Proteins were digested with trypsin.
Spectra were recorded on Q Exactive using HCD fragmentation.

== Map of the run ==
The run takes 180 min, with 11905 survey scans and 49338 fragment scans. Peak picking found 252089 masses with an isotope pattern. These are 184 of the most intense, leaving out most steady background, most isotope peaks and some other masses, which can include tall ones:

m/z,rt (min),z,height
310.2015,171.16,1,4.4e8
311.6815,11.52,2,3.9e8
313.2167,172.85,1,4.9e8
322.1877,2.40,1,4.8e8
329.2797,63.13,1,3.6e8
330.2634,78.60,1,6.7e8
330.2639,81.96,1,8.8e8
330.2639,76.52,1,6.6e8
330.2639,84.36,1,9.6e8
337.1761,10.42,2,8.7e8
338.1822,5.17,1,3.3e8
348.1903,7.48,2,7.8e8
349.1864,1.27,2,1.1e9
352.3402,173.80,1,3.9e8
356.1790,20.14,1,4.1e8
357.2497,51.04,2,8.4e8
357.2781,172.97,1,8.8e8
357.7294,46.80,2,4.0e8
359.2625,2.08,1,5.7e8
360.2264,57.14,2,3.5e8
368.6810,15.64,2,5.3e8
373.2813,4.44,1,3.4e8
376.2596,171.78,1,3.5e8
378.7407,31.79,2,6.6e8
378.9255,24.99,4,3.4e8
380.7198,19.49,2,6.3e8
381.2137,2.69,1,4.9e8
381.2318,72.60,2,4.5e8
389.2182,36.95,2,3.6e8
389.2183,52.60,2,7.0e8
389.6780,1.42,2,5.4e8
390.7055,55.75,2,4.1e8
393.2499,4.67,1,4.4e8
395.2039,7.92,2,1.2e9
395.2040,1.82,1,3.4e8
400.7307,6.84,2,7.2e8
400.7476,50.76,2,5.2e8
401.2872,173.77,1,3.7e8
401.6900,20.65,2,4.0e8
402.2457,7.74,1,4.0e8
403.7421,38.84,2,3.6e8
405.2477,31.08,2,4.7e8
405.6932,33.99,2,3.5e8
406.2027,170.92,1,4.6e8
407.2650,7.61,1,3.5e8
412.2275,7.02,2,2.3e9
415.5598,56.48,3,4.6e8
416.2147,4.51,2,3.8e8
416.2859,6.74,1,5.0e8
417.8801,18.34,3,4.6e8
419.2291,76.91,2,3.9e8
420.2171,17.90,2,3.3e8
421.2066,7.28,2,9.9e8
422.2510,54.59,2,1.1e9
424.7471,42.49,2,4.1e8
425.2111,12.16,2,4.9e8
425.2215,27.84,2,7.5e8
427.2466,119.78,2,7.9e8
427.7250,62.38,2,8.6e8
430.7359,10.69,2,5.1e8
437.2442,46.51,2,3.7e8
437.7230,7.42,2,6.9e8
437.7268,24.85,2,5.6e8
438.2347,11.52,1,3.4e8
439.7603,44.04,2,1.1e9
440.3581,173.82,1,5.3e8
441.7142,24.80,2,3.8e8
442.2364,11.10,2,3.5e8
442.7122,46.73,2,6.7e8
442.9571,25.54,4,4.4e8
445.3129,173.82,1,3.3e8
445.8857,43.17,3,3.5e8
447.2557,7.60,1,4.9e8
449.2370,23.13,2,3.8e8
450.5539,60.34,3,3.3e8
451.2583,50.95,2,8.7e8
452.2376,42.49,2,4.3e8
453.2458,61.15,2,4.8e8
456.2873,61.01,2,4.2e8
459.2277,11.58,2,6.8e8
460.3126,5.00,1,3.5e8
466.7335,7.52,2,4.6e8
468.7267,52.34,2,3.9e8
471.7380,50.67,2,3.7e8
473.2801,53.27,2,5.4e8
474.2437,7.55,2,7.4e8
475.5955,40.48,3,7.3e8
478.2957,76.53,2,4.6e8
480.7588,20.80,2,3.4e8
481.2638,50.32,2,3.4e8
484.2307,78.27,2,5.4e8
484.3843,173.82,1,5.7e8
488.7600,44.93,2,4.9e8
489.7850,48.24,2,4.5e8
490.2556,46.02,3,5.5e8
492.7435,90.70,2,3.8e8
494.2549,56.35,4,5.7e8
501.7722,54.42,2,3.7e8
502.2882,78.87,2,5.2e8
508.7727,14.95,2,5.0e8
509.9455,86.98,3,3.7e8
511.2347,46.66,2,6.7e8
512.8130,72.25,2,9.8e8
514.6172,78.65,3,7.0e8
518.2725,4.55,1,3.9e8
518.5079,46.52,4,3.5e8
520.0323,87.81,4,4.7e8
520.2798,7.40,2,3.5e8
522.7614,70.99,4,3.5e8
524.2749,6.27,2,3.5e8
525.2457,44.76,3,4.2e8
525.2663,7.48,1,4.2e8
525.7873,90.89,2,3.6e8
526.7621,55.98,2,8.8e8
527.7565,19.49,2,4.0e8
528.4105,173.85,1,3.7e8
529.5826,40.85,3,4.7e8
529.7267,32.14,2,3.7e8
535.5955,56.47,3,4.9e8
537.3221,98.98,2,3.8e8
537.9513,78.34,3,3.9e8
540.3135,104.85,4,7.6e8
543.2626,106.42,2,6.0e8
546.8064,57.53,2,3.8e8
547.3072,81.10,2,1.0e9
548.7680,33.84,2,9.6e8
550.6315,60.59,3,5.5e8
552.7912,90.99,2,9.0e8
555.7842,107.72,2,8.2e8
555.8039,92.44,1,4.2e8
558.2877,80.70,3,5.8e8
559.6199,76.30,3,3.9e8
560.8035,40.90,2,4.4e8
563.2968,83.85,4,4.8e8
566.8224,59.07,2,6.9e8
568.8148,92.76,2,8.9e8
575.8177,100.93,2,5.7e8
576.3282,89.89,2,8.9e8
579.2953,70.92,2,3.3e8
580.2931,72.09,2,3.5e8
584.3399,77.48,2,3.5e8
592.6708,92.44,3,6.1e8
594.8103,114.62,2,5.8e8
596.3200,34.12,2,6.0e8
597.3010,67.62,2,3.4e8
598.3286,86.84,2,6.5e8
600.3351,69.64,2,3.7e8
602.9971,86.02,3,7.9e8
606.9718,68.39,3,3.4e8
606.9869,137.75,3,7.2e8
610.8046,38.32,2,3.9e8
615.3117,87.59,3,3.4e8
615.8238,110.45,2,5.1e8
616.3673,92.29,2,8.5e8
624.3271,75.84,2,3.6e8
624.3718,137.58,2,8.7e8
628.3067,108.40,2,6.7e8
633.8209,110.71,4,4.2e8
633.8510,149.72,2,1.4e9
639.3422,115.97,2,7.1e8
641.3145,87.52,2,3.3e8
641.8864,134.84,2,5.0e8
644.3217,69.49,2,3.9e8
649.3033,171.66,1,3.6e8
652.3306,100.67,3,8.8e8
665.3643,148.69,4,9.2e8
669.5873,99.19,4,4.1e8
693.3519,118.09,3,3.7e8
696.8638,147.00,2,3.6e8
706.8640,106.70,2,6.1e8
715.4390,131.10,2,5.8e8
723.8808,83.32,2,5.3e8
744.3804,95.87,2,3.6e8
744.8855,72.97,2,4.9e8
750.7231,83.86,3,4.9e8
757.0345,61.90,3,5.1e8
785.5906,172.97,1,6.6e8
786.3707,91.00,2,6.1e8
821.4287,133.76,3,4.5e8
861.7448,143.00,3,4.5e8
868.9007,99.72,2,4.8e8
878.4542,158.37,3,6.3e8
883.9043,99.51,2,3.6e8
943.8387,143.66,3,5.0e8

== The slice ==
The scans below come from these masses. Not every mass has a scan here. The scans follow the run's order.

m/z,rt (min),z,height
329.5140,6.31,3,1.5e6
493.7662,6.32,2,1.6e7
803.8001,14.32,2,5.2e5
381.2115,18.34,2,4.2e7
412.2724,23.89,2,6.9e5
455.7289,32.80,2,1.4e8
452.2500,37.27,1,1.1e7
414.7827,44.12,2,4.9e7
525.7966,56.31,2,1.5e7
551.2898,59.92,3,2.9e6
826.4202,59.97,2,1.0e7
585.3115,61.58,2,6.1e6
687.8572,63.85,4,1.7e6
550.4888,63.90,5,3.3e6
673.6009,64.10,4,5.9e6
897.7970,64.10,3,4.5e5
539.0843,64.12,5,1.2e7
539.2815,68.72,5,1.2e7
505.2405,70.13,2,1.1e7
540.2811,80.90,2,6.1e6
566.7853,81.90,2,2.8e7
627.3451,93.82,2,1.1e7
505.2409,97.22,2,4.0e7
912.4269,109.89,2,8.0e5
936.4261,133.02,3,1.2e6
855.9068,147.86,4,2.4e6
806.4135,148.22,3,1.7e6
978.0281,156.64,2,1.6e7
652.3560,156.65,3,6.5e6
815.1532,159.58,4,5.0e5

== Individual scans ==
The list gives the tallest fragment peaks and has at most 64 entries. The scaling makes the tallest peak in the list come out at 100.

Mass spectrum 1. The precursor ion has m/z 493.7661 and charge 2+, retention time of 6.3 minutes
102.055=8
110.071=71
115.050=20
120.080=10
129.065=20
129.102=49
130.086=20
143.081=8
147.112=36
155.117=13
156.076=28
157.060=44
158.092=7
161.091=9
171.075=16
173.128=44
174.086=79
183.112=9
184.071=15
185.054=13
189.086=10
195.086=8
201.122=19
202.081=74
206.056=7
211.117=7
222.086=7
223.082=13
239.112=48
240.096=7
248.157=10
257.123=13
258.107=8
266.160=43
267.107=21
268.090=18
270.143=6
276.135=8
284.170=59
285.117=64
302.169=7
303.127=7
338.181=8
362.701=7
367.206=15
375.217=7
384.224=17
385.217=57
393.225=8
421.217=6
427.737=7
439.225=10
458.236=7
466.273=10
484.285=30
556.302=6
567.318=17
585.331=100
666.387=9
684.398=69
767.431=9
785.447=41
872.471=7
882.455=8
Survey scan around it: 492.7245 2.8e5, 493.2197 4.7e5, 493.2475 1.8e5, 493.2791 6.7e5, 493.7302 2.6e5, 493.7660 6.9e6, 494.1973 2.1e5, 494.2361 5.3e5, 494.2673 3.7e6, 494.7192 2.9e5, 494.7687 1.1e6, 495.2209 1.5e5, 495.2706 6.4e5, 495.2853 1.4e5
Peak assignments: y1 (147.112) | y2 (284.170) | y3 (385.217) | y4 (484.285) | y5 (585.331) | y6 (684.398) | y7 (785.447) | y7^2+ (393.225) | y8 (872.471) | b2 (202.081) | b3 (303.127) | y1-18 (129.102) | y1-17 (130.086) | y2-18 (266.160) | y3-18 (367.206) | y4-18 (466.273) | y5-18 (567.318) | y6-18 (666.387) | y7-18 (767.431) | y7-18^2+ (384.224) | y8-18^2+ (427.737) | b2-18 (184.071) | b2-17 (185.054) | b3-18 (285.117) | a2 (174.086) | ST-28 internal (161.091) | ST-18 internal (171.075) | TV-28 internal (173.128) | TV-18 internal (183.112) | ST internal (189.086) | TV internal (201.122) | TH-28 internal (211.117) | TH internal (239.112) | TVT internal (302.169) | VTH internal (338.181) | TVTH internal (439.225) | H immonium (110.071)
Sequence: NSTVTVTHK
Confidence: 0.99

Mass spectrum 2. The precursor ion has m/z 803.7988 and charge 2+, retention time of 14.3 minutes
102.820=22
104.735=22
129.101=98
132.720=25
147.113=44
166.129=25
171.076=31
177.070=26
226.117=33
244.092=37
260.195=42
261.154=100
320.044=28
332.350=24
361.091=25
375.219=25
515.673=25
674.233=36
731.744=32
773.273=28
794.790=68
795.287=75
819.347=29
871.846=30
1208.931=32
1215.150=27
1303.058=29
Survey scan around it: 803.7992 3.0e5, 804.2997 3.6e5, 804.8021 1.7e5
Peak assignments: none made
Sequence: none found

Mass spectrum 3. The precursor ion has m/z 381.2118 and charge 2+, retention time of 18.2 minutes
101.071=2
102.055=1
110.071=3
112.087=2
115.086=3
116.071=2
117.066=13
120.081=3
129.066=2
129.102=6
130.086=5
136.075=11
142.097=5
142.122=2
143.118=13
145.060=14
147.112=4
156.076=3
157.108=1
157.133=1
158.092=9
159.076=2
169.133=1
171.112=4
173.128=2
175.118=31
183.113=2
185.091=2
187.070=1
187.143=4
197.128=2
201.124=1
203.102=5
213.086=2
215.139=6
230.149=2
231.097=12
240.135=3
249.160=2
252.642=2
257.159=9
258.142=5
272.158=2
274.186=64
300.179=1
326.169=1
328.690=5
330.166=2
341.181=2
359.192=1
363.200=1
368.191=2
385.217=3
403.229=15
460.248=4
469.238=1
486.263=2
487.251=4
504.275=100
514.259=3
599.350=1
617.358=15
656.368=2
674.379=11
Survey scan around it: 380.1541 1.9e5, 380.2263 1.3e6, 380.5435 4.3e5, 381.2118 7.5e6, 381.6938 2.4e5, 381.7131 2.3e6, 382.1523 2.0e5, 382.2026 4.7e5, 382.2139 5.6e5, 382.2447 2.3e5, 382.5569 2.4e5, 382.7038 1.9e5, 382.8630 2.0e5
Peak assignments: y1 (175.118) | y2 (274.186) | y3 (403.229) | y4 (504.275) | y4^2+ (252.642) | y5 (617.358) | y6 (674.379) | b2 (145.060) | b3 (258.142) | b4 (359.192) | y1-18 (157.108) | y1-17 (158.092) | y2-17 (257.159) | y3-18 (385.217) | y4-18 (486.263) | y4-17 (487.251) | y5-18 (599.350) | y5-18^2+ (300.179) | y6-18 (656.368) | y6-18^2+ (328.690) | b3-18 (240.135) | b4-18 (341.181) | a2 (117.066) | a3 (230.149) | GI-28 internal (143.118) | GI internal (171.112) | IT-28 internal (187.143) | IT-18 internal (197.128) | TE-28 internal (203.102) | TE-18 internal (213.086) | IT internal (215.139) | TE internal (231.097) | GIT internal (272.158) | TEV internal (330.166) | E immonium (102.055) | R-17 immonium (112.087)
Sequence: SGITEVR
Confidence: 0.99

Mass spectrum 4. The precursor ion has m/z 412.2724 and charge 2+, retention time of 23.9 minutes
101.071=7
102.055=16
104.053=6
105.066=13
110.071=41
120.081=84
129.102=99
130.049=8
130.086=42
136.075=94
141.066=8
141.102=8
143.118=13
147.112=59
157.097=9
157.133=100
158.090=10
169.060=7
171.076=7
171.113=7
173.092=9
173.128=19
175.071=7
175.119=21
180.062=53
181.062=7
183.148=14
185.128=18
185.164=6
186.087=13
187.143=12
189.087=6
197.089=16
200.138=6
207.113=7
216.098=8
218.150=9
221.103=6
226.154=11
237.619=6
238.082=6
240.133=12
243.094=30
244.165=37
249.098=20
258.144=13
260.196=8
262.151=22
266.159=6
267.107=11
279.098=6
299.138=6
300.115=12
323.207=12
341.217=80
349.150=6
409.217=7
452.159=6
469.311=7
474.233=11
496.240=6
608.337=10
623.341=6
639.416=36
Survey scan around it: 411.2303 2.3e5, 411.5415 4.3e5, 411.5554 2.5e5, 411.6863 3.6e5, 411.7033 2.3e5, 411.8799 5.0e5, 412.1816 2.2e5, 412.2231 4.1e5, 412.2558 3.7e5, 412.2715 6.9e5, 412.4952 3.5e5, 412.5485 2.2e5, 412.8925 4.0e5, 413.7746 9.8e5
Peak assignments: y1 (147.112) | y2 (244.165) | y3 (341.217) | y4 (469.311) | y6 (639.416) | b2 (185.128) | y1-18 (129.102) | y1-17 (130.086) | y2-18 (226.154) | y3-18 (323.207) | a2 (157.133)
Sequence: AIGIKPPK
Confidence: 0.85

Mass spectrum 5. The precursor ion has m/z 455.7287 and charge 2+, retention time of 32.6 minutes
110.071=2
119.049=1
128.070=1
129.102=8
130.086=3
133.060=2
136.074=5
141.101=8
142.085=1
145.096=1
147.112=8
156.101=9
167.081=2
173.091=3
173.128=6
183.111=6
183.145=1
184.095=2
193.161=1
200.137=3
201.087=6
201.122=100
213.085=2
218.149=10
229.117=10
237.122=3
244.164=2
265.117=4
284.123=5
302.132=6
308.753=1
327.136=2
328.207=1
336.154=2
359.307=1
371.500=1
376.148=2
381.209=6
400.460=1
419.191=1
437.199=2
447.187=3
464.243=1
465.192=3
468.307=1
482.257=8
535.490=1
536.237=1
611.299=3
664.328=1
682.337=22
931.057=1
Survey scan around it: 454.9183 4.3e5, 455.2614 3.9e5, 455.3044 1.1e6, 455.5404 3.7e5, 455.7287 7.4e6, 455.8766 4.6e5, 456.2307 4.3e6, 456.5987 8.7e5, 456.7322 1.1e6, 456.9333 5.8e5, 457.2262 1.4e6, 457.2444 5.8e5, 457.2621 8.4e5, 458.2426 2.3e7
Peak assignments: y1 (147.112) | y2 (218.149) | y3 (381.209) | y4 (482.257) | y5 (611.299) | y6 (682.337) | b2 (229.117) | y1-18 (129.102) | y1-17 (130.086) | y2-18 (200.137) | y4-18 (464.243) | y6-18 (664.328) | a2 (201.122) | AE-28 internal (173.091) | AE internal (201.087) | TY-28 internal (237.122) | TY internal (265.117) | AET-18 internal (284.123) | AET internal (302.132) | TYA internal (336.154) | AETY internal (465.192) | Y immonium (136.074)
Sequence: DIAETYAK
Confidence: 0.98

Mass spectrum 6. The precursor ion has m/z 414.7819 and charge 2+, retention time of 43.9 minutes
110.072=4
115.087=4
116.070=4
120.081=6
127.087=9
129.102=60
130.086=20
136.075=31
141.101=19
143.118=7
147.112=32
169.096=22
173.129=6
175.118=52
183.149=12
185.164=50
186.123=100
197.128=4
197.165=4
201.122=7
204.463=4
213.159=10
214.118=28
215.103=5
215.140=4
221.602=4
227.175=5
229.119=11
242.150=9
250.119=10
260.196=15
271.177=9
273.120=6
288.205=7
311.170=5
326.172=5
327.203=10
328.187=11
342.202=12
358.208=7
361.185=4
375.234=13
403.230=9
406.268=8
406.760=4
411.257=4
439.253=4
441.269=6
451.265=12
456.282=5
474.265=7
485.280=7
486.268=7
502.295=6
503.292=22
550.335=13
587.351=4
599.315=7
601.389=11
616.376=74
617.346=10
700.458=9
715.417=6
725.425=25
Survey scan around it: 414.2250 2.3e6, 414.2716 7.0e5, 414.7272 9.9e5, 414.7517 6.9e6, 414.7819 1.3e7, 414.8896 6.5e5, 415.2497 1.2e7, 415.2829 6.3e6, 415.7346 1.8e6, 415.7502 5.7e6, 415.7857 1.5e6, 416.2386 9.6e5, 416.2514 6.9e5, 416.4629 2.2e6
Peak assignments: y1 (147.112) | y2 (260.196) | y5 (601.389) | y6 (700.458) | b4 (456.282) | y1-18 (129.102) | y1-17 (130.086) | b3-17 (326.172) | b4-17 (439.253) | precursor-17^2+ (406.268)
Sequence: KVDLLLK
Confidence: 0.85

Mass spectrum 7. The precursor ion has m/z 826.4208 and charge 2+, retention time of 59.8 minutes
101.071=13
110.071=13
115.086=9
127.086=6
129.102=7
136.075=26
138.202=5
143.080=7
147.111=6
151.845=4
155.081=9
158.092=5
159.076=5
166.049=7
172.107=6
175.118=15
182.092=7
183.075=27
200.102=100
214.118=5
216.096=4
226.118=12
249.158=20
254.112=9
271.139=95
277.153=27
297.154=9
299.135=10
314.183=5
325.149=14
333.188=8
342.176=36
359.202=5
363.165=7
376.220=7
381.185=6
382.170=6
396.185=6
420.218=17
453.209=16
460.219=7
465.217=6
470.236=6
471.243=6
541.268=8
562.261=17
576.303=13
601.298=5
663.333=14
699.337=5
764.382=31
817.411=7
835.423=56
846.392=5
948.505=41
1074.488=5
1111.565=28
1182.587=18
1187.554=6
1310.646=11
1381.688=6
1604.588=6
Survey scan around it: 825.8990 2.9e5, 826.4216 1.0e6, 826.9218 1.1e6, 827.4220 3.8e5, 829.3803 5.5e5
Peak assignments: y1 (175.118) | y3 (333.188) | y4 (420.218) | y6 (576.303) | y7 (663.333) | y8 (764.382) | y9 (835.423) | y10 (948.505) | y11 (1111.565) | y12 (1182.587) | y13 (1310.646) | y14 (1381.688) | b2 (200.102) | b3 (271.139) | b4 (342.176) | b5 (470.236) | b6 (541.268) | b8 (817.411) | y1-17 (158.092) | b2-18 (182.092) | b2-17 (183.075) | b3-17 (254.112) | b4-17 (325.149) | b5-17 (453.209) | a2 (172.107) | a4 (314.183) | AA-28 internal (115.086) | AA internal (143.080) | SA internal (159.076) | YL-28 internal (249.158) | YL internal (277.153) | QAY internal (363.165) | Q immonium (101.071) | Y immonium (136.075)
Sequence: AQAAQAYLATSGVSASR
Confidence: 0.99

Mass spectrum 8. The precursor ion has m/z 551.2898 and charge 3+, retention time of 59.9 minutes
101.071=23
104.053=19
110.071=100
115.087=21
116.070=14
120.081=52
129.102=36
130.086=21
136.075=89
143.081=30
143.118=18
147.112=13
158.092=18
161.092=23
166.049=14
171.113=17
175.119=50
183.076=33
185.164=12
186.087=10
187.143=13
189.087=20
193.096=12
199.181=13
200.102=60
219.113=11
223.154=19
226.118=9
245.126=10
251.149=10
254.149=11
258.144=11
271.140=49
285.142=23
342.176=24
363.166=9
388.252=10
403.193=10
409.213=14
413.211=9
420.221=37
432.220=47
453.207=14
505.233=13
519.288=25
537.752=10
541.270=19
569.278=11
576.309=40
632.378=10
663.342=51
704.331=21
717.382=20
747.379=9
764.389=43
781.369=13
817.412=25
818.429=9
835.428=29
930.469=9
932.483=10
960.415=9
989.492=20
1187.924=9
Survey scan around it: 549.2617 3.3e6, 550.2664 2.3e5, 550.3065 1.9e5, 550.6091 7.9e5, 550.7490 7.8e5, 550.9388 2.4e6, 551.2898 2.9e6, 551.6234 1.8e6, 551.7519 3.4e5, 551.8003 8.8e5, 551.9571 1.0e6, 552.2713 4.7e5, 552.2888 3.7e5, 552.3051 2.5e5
Same neutral mass as scan 7, at another charge and at about the same time. Recurring here: that scan's b6, b8, y1, y4, y6, y7, y8 and y9.
Peak assignments: y1 (175.119) | y4 (420.221) | y5 (519.288) | y6 (576.309) | y7 (663.342) | y8 (764.389) | y9 (835.428) | b2 (200.102) | b3 (271.140) | b4 (342.176) | b6 (541.270) | b7 (704.331) | b8 (817.412) | y1-17 (158.092) | y2-17 (245.126) | y4-17 (403.193) | y9-18^2+ (409.213) | b2-17 (183.076) | b5-17 (453.207) | AA-28 internal (115.087) | AA internal (143.081) | TS-28 internal (161.092) | TS internal (189.087) | VSA internal (258.144) | QAY internal (363.166) | Q immonium (101.071) | Y immonium (136.075)
Sequence: AQAAQAYLATSGVSASR
Confidence: 0.90

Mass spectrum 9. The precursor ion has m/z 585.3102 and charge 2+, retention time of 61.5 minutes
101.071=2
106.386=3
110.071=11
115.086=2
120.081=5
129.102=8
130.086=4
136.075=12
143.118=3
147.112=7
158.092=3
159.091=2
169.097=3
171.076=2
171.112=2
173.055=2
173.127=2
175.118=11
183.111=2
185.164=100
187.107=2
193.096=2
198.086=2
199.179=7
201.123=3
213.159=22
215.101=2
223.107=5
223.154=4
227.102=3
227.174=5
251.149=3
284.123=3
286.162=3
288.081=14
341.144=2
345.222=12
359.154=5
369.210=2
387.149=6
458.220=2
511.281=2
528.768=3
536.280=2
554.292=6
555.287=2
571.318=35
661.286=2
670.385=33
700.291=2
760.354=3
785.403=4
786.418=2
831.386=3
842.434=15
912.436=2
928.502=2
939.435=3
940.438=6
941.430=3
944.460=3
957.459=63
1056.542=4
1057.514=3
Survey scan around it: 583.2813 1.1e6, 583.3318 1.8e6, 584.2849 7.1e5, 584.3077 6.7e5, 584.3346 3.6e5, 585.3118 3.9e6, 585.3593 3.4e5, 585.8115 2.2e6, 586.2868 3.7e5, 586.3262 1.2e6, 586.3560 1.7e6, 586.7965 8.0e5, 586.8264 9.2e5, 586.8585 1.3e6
Peak assignments: y1 (175.118) | y3 (345.222) | y5 (571.318) | y5^2+ (286.162) | y6 (670.385) | y8 (842.434) | y9 (957.459) | y10^2+ (528.768) | b2 (213.159) | y1-17 (158.092) | y5-17 (554.292) | y9-17 (940.438) | a2 (185.164) | GL-28 internal (143.118) | GL internal (171.112) | N(deam)G internal (173.055) | VN(deam)-28 internal (187.107) | VN(deam) internal (215.101) | PE internal (227.102) | PEG internal (284.123) | N(deam)GD internal (288.081) | VN(deam)GD internal (387.149)
Sequence: IVN(deam)GDVPEGLR
Confidence: 0.99

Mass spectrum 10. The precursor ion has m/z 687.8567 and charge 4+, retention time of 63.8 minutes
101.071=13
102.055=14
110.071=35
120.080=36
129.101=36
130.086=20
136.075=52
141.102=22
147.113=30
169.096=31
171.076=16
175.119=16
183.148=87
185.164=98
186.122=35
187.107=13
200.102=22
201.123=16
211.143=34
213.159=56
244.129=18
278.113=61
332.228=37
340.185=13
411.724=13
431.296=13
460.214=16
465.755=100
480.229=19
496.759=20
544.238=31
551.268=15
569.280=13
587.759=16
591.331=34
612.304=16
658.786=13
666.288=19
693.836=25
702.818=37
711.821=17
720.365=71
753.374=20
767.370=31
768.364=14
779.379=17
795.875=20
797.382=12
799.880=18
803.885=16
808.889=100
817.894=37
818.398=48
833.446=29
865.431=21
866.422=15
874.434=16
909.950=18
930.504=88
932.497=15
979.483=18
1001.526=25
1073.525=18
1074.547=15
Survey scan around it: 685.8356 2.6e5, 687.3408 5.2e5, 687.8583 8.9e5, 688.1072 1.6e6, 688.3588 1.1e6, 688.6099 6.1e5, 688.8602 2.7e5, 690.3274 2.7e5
Peak assignments: y1 (147.113) | y2 (332.228) | y3 (431.296) | y4 (591.331) | y5 (720.365) | y6 (833.446) | y7 (930.504) | y7^2+ (465.755) | y8 (1001.526) | b2 (213.159) | b10 (1073.525) | b13^2+ (693.836) | b14^2+ (767.370) | b15^2+ (817.894) | b16^2+ (874.434) | b17^2+ (909.950) | y1-18 (129.101) | y1-17 (130.086) | b15-18^2+ (808.889) | b16-18^2+ (865.431) | a2 (185.164) | AP-28 internal (141.102) | AP internal (169.096) | PI-28 internal (183.148) | AQ internal (200.102) | PI internal (211.143) | PIE internal (340.185) | Q immonium (101.071) | E immonium (102.055) | H immonium (110.071) | F immonium (120.080) | b15^2+ 13C (818.398)
Sequence: IVAQATHSQHPSEFTIAPIEC(cam)VK(cam)K
Confidence: 0.90

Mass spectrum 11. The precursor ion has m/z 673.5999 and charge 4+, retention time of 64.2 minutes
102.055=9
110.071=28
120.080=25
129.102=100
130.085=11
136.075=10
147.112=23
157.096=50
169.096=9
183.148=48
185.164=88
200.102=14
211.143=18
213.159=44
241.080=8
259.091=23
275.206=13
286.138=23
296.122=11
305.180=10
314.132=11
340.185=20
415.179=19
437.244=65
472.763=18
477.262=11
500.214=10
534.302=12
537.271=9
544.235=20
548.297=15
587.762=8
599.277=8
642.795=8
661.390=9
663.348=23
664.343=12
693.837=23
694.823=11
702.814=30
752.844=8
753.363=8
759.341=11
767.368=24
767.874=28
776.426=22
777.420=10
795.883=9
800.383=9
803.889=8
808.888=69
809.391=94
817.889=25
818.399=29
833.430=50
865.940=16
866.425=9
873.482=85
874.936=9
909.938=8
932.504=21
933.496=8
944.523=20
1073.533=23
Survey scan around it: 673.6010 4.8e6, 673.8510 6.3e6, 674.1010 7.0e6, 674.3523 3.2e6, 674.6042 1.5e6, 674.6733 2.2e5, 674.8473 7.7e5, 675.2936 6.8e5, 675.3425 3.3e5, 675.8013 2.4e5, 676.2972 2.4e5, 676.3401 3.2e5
Against scan 10, the neutral mass is about 57.03 Da lighter. Recurring here: that scan's b2, b10, b13^2+, b14^2+, b15^2+ and y1. Moved by the same mass: scan 10's y2 to 275.206, y4 to 534.302, y5 to 663.348, y6 to 776.426, y7 to 873.482.
Peak assignments: y1 (147.112) | y2 (275.206) | y4 (534.302) | y5 (663.348) | y6 (776.426) | y7 (873.482) | y7^2+ (437.244) | y8 (944.523) | y8^2+ (472.763) | b2 (213.159) | b10 (1073.533) | b10^2+ (537.271) | b13^2+ (693.837) | b14^2+ (767.368) | b15^2+ (817.889) | y1-18 (129.102) | y1-17 (130.085) | b15-18^2+ (808.888) | b15-17^2+ (809.391) | a2 (185.164) | AP internal (169.096) | PI-28 internal (183.148) | AQ internal (200.102) | PI internal (211.143) | PSE-18 internal (296.122) | PSE internal (314.132) | PIE internal (340.185) | PIEC(cam) internal (500.214) | E immonium (102.055) | H immonium (110.071) | F immonium (120.080) | b14^2+ 13C (767.874)
Sequence: IVAQATHSQHPSEFTIAPIEC(cam)VKK
Confidence: 0.99

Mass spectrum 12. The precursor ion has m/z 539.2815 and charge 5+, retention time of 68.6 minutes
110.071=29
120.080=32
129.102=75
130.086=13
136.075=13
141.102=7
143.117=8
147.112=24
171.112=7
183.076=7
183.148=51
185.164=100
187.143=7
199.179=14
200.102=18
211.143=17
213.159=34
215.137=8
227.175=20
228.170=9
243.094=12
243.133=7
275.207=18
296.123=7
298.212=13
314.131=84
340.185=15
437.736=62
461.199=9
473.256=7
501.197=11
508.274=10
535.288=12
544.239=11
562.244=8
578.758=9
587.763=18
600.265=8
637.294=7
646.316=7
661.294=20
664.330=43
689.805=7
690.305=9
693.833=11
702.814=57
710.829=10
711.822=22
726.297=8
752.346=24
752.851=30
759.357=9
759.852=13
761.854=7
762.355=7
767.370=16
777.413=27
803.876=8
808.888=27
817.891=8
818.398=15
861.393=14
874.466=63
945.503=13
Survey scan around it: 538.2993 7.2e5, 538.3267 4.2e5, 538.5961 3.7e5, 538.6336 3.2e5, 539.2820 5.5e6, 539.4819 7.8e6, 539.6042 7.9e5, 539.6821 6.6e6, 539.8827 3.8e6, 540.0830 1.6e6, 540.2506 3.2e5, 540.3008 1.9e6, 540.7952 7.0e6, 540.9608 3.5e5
Peak assignments: y1 (147.112) | y2 (275.207) | b2 (213.159) | b13^2+ (693.833) | b14^2+ (767.370) | b15^2+ (817.891) | y1-18 (129.102) | y1-17 (130.086) | y5-17 (646.316) | b15-18^2+ (808.888) | a2 (185.164) | PSE-18 internal (296.123) | PSE internal (314.131) | PIE internal (340.185) | PSEF internal (461.199) | PSEFT internal (562.244) | H immonium (110.071) | F immonium (120.080) | b15^2+ 13C (818.398)
Sequence: IVAQATHSQHPSEFTIAPIEC(cam)VKK isolated at M+1
Confidence: 0.75

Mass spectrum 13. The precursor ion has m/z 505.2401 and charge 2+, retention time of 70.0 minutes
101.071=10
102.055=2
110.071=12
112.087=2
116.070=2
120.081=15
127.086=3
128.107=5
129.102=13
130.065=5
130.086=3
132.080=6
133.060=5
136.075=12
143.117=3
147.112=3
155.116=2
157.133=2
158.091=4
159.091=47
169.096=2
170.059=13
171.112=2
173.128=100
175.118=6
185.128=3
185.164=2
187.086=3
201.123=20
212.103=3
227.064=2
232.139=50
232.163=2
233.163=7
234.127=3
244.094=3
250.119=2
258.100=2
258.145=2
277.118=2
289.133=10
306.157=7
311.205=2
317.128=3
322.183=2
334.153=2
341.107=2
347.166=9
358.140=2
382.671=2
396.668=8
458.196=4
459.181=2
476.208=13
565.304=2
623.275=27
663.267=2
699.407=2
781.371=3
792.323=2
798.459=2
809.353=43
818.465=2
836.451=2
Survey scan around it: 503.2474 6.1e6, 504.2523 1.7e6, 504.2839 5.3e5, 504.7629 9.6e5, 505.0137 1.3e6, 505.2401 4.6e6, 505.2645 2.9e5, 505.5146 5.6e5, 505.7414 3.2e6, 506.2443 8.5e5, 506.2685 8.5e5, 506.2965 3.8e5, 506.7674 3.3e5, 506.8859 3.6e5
Peak assignments: y1 (175.118) | y2 (232.139) | y3 (347.166) | y4 (476.208) | y5 (623.275) | y6 (809.353) | b2 (201.123) | y1-17 (158.091) | y4-18 (458.196) | y4-17 (459.181) | y6-17 (792.323) | y6-17^2+ (396.668) | a2 (173.128) | FE internal (277.118) | WF-28 internal (306.157) | WF internal (334.153) | E immonium (102.055) | R-17 immonium (112.087) | F immonium (120.081) | W immonium (159.091)
Sequence: TVWFEDGR
Confidence: 0.99

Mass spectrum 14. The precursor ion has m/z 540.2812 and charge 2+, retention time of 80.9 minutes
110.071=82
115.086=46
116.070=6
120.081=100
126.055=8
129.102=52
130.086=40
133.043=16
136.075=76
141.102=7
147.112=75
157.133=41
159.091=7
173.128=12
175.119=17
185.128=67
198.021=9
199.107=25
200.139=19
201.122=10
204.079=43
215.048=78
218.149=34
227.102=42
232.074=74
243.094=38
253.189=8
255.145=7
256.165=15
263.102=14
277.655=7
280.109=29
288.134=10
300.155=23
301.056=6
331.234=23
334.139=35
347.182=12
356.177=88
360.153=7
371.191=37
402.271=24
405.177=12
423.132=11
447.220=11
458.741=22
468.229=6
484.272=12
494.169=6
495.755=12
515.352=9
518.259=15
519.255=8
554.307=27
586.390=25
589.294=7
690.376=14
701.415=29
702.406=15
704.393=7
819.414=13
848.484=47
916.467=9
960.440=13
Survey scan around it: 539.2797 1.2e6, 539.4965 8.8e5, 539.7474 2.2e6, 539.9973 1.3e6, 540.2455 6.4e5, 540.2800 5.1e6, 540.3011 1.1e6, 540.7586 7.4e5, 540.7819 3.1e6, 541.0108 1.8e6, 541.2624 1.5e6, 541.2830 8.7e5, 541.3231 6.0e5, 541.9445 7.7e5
Peak assignments: y1 (147.112) | y2 (218.149) | y3 (331.234) | y4 (402.271) | y5 (515.352) | y6 (586.390) | y7 (701.415) | y8 (848.484) | b2 (232.074) | b4 (494.169) | y1-18 (129.102) | y1-17 (130.086) | y2-18 (200.139) | y2-17 (201.122) | y9-18^2+ (495.755) | a2 (204.079) | AIA internal (256.165) | DAI internal (300.155) | FDA internal (334.139) | DAIA internal (371.191) | C(cam)FD internal (423.132) | FDAI internal (447.220) | F immonium (120.081) | C(cam) immonium (133.043)
Sequence: AC(cam)FDAIALAK
Confidence: 0.99

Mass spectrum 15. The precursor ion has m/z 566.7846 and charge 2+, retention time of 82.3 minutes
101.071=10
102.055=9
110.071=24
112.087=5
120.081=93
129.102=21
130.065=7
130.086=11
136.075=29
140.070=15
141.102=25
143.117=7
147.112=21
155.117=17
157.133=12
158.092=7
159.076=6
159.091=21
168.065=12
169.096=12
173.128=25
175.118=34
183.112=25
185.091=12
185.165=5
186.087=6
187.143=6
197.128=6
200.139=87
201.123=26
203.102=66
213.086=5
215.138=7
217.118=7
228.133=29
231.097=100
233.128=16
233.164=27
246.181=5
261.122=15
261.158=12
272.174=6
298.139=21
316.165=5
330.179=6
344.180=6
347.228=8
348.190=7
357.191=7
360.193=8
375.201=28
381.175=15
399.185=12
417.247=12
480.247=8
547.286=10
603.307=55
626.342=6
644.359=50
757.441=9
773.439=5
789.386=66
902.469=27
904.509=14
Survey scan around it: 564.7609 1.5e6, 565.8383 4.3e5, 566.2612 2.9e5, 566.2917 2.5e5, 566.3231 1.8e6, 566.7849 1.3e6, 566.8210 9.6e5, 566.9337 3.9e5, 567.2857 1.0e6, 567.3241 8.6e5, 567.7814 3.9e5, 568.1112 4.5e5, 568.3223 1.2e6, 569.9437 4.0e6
Peak assignments: y1 (175.118) | y3 (417.247) | y5 (603.307) | y6 (789.386) | y7 (902.469) | b2 (231.097) | b3 (344.180) | y1-17 (158.092) | b2-18 (213.086) | a2 (203.102) | IWG internal (357.191) | E immonium (102.055) | R-17 immonium (112.087) | W immonium (159.091)
Sequence: TEIWGEIER
Confidence: 0.99

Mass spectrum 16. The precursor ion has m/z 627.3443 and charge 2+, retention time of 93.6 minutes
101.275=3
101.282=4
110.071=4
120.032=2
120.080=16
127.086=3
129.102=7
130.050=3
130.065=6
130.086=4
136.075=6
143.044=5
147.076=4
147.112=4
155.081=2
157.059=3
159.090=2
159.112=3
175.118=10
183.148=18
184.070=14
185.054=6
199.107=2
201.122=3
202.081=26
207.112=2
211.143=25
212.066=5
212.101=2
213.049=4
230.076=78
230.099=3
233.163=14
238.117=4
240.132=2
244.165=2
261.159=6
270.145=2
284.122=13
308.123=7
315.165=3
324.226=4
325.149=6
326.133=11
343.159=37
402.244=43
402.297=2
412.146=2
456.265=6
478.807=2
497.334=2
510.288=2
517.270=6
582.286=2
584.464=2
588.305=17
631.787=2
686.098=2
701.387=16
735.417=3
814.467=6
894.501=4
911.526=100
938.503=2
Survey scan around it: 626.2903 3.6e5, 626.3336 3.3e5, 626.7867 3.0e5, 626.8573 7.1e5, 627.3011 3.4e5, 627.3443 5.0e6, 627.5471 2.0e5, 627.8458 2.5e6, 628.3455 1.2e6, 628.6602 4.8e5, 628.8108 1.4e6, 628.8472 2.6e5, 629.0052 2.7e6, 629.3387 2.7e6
Peak assignments: y1 (175.118) | y4 (402.244) | y5 (517.270) | y6 (588.305) | y7 (701.387) | y8 (814.467) | y9 (911.526) | y9^2+ (456.265) | b2 (230.076) | b3 (343.159) | y9-17 (894.501) | b2-18 (212.066) | b2-17 (213.049) | b3-18 (325.149) | b3-17 (326.133) | a2 (202.081) | a3 (315.165) | IP-28 internal (183.148) | IP internal (211.143) | IPL internal (324.226) | PLIAD internal (510.288)
Sequence: NDIPLIADGGIR
Confidence: 0.99

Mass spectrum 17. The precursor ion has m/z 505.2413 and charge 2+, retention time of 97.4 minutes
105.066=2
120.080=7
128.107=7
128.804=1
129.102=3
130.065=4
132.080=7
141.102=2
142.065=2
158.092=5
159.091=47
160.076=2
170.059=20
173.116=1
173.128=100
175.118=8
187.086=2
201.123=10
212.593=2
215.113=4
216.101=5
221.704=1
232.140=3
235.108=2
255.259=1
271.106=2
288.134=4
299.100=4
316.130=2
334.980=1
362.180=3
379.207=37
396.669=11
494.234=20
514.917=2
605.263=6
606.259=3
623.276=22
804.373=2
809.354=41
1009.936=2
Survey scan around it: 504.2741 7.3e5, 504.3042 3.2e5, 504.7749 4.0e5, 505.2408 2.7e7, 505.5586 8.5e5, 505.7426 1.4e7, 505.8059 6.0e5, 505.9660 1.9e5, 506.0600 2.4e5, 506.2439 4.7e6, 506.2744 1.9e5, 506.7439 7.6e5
Same precursor as scan 13, but 27 min later. Shared peaks include scan 13's b2, y1, y2, y5 and y6.
Peak assignments: y1 (175.118) | y2 (232.140) | y5 (623.276) | y6 (809.354) | b2 (201.123) | y1-17 (158.092) | y2-17 (215.113) | y5-18 (605.263) | y6-17^2+ (396.669) | a2 (173.128) | F immonium (120.080) | W immonium (159.091)
Sequence: TVWFEDGR
Confidence: 0.75
Competing matches: TVWEFDGR, probability 0.15
Two adjacent residues could be the other way round.

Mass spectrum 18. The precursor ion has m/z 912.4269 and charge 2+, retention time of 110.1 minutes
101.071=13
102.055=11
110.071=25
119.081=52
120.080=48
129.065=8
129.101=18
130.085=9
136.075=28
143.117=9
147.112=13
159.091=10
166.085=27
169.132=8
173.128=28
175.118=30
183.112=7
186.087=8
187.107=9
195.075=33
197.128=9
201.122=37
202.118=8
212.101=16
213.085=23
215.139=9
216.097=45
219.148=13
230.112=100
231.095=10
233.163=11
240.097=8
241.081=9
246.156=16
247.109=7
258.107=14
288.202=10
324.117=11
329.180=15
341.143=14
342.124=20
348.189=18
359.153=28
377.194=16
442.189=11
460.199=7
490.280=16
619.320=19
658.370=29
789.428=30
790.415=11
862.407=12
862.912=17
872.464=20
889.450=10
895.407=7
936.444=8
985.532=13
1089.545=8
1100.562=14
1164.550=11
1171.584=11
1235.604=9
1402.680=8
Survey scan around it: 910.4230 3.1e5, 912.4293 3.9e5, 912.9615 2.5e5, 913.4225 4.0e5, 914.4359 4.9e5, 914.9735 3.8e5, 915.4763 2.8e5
Peak assignments: y1 (175.118) | y2 (246.156) | y3 (377.194) | y4 (490.280) | y5 (619.320) | y7 (789.428) | y8 (936.444) | y10 (1164.550) | y11 (1235.604) | b2 (230.112) | b3 (359.153) | b4 (460.199) | y8-64 (872.464) | b2-18 (212.101) | b2-17 (213.085) | b3-18 (341.143) | b3-17 (342.124) | b4-18 (442.189) | a2 (202.118) | Q immonium (101.071) | E immonium (102.055)
Sequence: TQETEADLM(ox)GLELMAR
Confidence: 0.99

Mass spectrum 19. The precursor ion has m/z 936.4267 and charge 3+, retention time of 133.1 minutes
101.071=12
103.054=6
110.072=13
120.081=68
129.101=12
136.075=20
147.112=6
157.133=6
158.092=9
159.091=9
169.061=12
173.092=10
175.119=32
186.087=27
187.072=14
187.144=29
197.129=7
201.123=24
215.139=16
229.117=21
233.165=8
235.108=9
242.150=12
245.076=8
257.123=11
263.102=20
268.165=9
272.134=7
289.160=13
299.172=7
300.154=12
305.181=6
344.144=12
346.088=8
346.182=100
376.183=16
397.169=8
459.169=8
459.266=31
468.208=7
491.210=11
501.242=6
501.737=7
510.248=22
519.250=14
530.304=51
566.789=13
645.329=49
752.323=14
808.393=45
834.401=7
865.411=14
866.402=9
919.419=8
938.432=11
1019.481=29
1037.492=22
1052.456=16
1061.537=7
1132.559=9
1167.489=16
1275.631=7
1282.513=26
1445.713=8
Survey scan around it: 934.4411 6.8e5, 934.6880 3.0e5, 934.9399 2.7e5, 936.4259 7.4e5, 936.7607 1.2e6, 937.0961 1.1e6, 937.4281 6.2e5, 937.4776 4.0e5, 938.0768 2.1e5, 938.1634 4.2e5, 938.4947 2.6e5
Peak assignments: y1 (175.119) | y2 (289.160) | y3 (346.182) | y4 (459.266) | y5 (530.304) | y6 (645.329) | y7 (808.393) | y9 (1052.456) | y10 (1167.489) | y11 (1282.513) | b2 (186.087) | b3 (257.123) | b7 (752.323) | b8 (865.411) | b10 (1037.492) | b10^2+ (519.250) | y2-17 (272.134) | b2-17 (169.061) | b9-17 (919.419) | b10-18 (1019.481) | b10-18^2+ (510.248) | b11-18 (1132.559) | b11-18^2+ (566.789) | a2 (158.092) | AT internal (173.092) | DA internal (187.072) | TI-28 internal (187.144) | TI-18 internal (197.129) | DL-28 internal (201.123) | TI internal (215.139) | DL internal (229.117) | FD-28 internal (235.108) | ALG internal (242.150) | DE internal (245.076) | FD internal (263.102) | DAL internal (300.154) | DLD internal (344.144) | DDD internal (346.088) | IFD internal (376.183) | DLDD internal (459.169) | FDLD internal (491.210) | Q immonium (101.071) | H immonium (110.072) | F immonium (120.081) | Y immonium (136.075)
Sequence: GQATQHELATIFDLDDDEYDALGNR
Confidence: 0.99

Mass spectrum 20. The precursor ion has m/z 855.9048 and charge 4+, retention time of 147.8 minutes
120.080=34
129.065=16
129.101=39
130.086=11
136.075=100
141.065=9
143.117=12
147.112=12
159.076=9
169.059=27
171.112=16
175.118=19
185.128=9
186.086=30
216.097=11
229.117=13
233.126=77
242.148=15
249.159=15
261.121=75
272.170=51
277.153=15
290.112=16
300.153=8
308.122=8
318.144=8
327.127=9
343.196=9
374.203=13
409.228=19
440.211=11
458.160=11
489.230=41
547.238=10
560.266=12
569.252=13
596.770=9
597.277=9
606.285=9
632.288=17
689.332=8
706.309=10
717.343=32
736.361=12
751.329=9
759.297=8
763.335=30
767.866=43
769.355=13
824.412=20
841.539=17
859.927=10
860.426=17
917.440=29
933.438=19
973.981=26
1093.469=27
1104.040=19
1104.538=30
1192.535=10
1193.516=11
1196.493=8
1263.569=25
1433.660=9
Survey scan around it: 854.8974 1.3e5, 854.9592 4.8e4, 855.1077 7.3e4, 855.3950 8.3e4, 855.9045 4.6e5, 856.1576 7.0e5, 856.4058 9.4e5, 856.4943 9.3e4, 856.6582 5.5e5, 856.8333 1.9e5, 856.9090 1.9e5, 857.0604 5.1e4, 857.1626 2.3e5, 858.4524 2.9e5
Peak assignments: y1 (175.118) | y2 (272.170) | y3 (409.228) | y4 (569.252) | y5 (706.309) | y6 (763.335) | y8 (933.438) | y9 (1093.469) | y9^2+ (547.238) | y10 (1192.535) | y10^2+ (596.770) | y11 (1263.569) | y11^2+ (632.288) | y13^2+ (717.343) | y14^2+ (767.866) | y15^2+ (824.412) | y16^2+ (859.927) | y17^2+ (917.440) | y18^2+ (973.981) | y20^2+ (1104.040) | y20^3+ (736.361) | b2 (186.086) | b6 (606.285) | b2-17 (169.059) | b7-18 (751.329) | GT-18 internal (141.065) | GI-28 internal (143.117) | GT internal (159.076) | GI internal (171.112) | AL internal (185.128) | LD internal (229.117) | PY-28 internal (233.126) | GIA internal (242.148) | YL-28 internal (249.159) | PY internal (261.121) | YL internal (277.153) | GSY-18 internal (290.112) | LDA internal (300.153) | GSY internal (308.122) | ALTG internal (343.196) | PYL internal (374.203) | PYLD internal (489.230) | PYLDA internal (560.266) | Y immonium (136.075) | y10^2+ 13C (597.277) | y16^2+ 13C (860.426) | y20^2+ 13C (1104.538)
Sequence: GQGSYLYTADGTPYLDALTGIAVC(cam)GLGHC(cam)HPR
Confidence: 0.99

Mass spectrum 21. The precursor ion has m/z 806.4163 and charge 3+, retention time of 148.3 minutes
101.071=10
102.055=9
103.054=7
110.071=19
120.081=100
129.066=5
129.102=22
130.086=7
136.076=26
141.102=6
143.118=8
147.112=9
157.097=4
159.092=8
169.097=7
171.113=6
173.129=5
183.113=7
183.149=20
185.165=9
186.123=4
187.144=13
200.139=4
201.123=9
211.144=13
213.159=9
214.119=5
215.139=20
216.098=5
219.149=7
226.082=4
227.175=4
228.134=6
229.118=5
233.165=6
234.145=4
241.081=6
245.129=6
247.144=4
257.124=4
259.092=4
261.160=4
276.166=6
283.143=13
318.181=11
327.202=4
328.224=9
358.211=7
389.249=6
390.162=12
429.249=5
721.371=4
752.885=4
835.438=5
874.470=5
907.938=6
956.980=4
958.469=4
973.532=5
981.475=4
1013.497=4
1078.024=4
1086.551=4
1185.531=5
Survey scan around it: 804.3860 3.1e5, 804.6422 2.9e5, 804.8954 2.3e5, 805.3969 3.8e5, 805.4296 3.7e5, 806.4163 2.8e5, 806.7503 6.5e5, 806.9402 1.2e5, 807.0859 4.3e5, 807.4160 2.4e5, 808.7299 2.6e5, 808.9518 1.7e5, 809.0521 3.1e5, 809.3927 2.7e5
Peak assignments: none made
Sequence: unassigned

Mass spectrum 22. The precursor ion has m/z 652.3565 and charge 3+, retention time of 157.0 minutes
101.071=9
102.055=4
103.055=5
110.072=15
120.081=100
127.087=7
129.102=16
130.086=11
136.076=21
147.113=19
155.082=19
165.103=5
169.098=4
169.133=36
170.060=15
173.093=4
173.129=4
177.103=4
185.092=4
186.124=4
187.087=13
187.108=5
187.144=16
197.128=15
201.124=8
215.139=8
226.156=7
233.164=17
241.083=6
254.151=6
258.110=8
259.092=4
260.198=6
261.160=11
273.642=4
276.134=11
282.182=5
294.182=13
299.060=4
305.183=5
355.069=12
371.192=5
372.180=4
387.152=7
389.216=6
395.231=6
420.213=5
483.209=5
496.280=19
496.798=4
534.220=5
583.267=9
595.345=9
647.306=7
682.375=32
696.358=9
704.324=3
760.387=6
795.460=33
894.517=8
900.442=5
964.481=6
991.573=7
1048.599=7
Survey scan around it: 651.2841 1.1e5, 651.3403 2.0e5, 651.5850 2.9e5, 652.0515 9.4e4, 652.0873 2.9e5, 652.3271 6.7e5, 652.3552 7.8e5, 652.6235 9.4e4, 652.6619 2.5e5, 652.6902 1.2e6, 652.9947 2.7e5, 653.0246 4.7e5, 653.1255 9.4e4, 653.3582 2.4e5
Peak assignments: y1 (147.113) | y2 (294.182) | y3 (395.231) | y4 (496.280) | y5 (595.345) | y6 (682.375) | y7 (795.460) | y8 (894.517) | y9 (991.573) | y10 (1048.599) | b2 (261.160) | b3 (389.216) | b5 (647.306) | b6 (760.387) | b8 (964.481) | y1-18 (129.102) | y1-17 (130.086) | a2 (233.164) | GP-28 internal (127.087) | GP internal (155.082) | SV-18 internal (169.098) | PV-28 internal (169.133) | LS-28 internal (173.129) | SV internal (187.108) | PV internal (197.128) | LS internal (201.124) | EE-18 internal (241.083) | GPV internal (254.151) | QE internal (258.110) | EE internal (259.092) | FQ internal (276.134) | QEE internal (387.152) | FQEE internal (534.220) | Q immonium (101.071) | E immonium (102.055) | F immonium (120.081)
Sequence: IFQEEIFGPVLSVTTFK
Confidence: 0.99

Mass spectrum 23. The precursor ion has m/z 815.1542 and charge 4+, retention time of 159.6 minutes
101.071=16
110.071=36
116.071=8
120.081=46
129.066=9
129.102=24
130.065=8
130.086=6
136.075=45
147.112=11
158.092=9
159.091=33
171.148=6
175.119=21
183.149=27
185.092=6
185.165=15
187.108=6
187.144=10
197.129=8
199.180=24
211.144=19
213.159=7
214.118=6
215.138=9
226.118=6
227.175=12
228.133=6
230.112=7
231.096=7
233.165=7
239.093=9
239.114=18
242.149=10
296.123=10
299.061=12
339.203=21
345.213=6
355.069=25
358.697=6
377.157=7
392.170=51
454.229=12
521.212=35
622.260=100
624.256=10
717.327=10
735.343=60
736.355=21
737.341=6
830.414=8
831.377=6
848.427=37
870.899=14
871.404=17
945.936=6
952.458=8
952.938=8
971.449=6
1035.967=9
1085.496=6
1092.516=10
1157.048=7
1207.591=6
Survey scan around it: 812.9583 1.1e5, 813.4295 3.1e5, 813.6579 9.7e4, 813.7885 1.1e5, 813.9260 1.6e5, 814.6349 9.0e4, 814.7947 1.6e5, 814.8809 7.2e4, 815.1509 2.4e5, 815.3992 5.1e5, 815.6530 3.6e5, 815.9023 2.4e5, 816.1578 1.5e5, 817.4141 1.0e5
Peak assignments: y1 (175.119) | y3 (392.170) | y4 (521.212) | y5 (622.260) | y6 (735.343) | y7 (848.427) | b2 (129.066) | b3 (242.149) | b4 (339.203) | y1-17 (158.092) | y6-18 (717.327) | y7-18 (830.414) | y22-18^2+ (1207.591) | b10-17 (1085.496) | a2 (101.071) | IP-28 internal (183.149) | VL-28 internal (185.165) | LT-28 internal (187.144) | LT-18 internal (197.129) | LL-28 internal (199.180) | IP internal (211.144) | VL internal (213.159) | LT internal (215.138) | LL internal (227.175) | GVA internal (228.133) | TE internal (231.096) | PLQD internal (454.229) | H immonium (110.071) | F immonium (120.081) | W immonium (159.091)
Sequence: AGIPLQDMEFWQFHPTGVAGAGVLLTEGC(cam)R
Confidence: 0.90

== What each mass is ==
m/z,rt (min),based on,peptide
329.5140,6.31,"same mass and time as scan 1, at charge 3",NSTVTVTHK
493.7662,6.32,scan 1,NSTVTVTHK
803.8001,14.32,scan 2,unknown
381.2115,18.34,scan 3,SGITEVR
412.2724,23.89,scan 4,AIGIKPPK
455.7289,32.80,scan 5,DIAETYAK
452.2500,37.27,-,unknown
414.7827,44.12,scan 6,KVDLLLK
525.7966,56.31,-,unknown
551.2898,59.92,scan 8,AQAAQAYLATSGVSASR
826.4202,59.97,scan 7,AQAAQAYLATSGVSASR
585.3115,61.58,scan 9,IVN(deam)GDVPEGLR
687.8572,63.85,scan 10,IVAQATHSQHPSEFTIAPIEC(cam)VK(cam)K
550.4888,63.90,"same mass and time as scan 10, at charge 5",IVAQATHSQHPSEFTIAPIEC(cam)VK(cam)K
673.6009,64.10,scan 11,IVAQATHSQHPSEFTIAPIEC(cam)VKK
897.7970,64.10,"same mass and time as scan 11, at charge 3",IVAQATHSQHPSEFTIAPIEC(cam)VKK
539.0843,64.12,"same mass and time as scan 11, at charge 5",IVAQATHSQHPSEFTIAPIEC(cam)VKK
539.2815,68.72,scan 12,IVAQATHSQHPSEFTIAPIEC(cam)VKK isolated at M+1 (uncertain)
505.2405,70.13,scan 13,TVWFEDGR
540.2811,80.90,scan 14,AC(cam)FDAIALAK
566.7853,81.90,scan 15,TEIWGEIER
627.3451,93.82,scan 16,NDIPLIADGGIR
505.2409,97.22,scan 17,TVWFEDGR (uncertain)
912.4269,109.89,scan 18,TQETEADLM(ox)GLELMAR
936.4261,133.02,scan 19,GQATQHELATIFDLDDDEYDALGNR
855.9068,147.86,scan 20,GQGSYLYTADGTPYLDALTGIAVC(cam)GLGHC(cam)HPR
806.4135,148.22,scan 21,unknown
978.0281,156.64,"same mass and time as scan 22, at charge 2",IFQEEIFGPVLSVTTFK
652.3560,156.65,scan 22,IFQEEIFGPVLSVTTFK
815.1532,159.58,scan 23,AGIPLQDMEFWQFHPTGVAGAGVLLTEGC(cam)R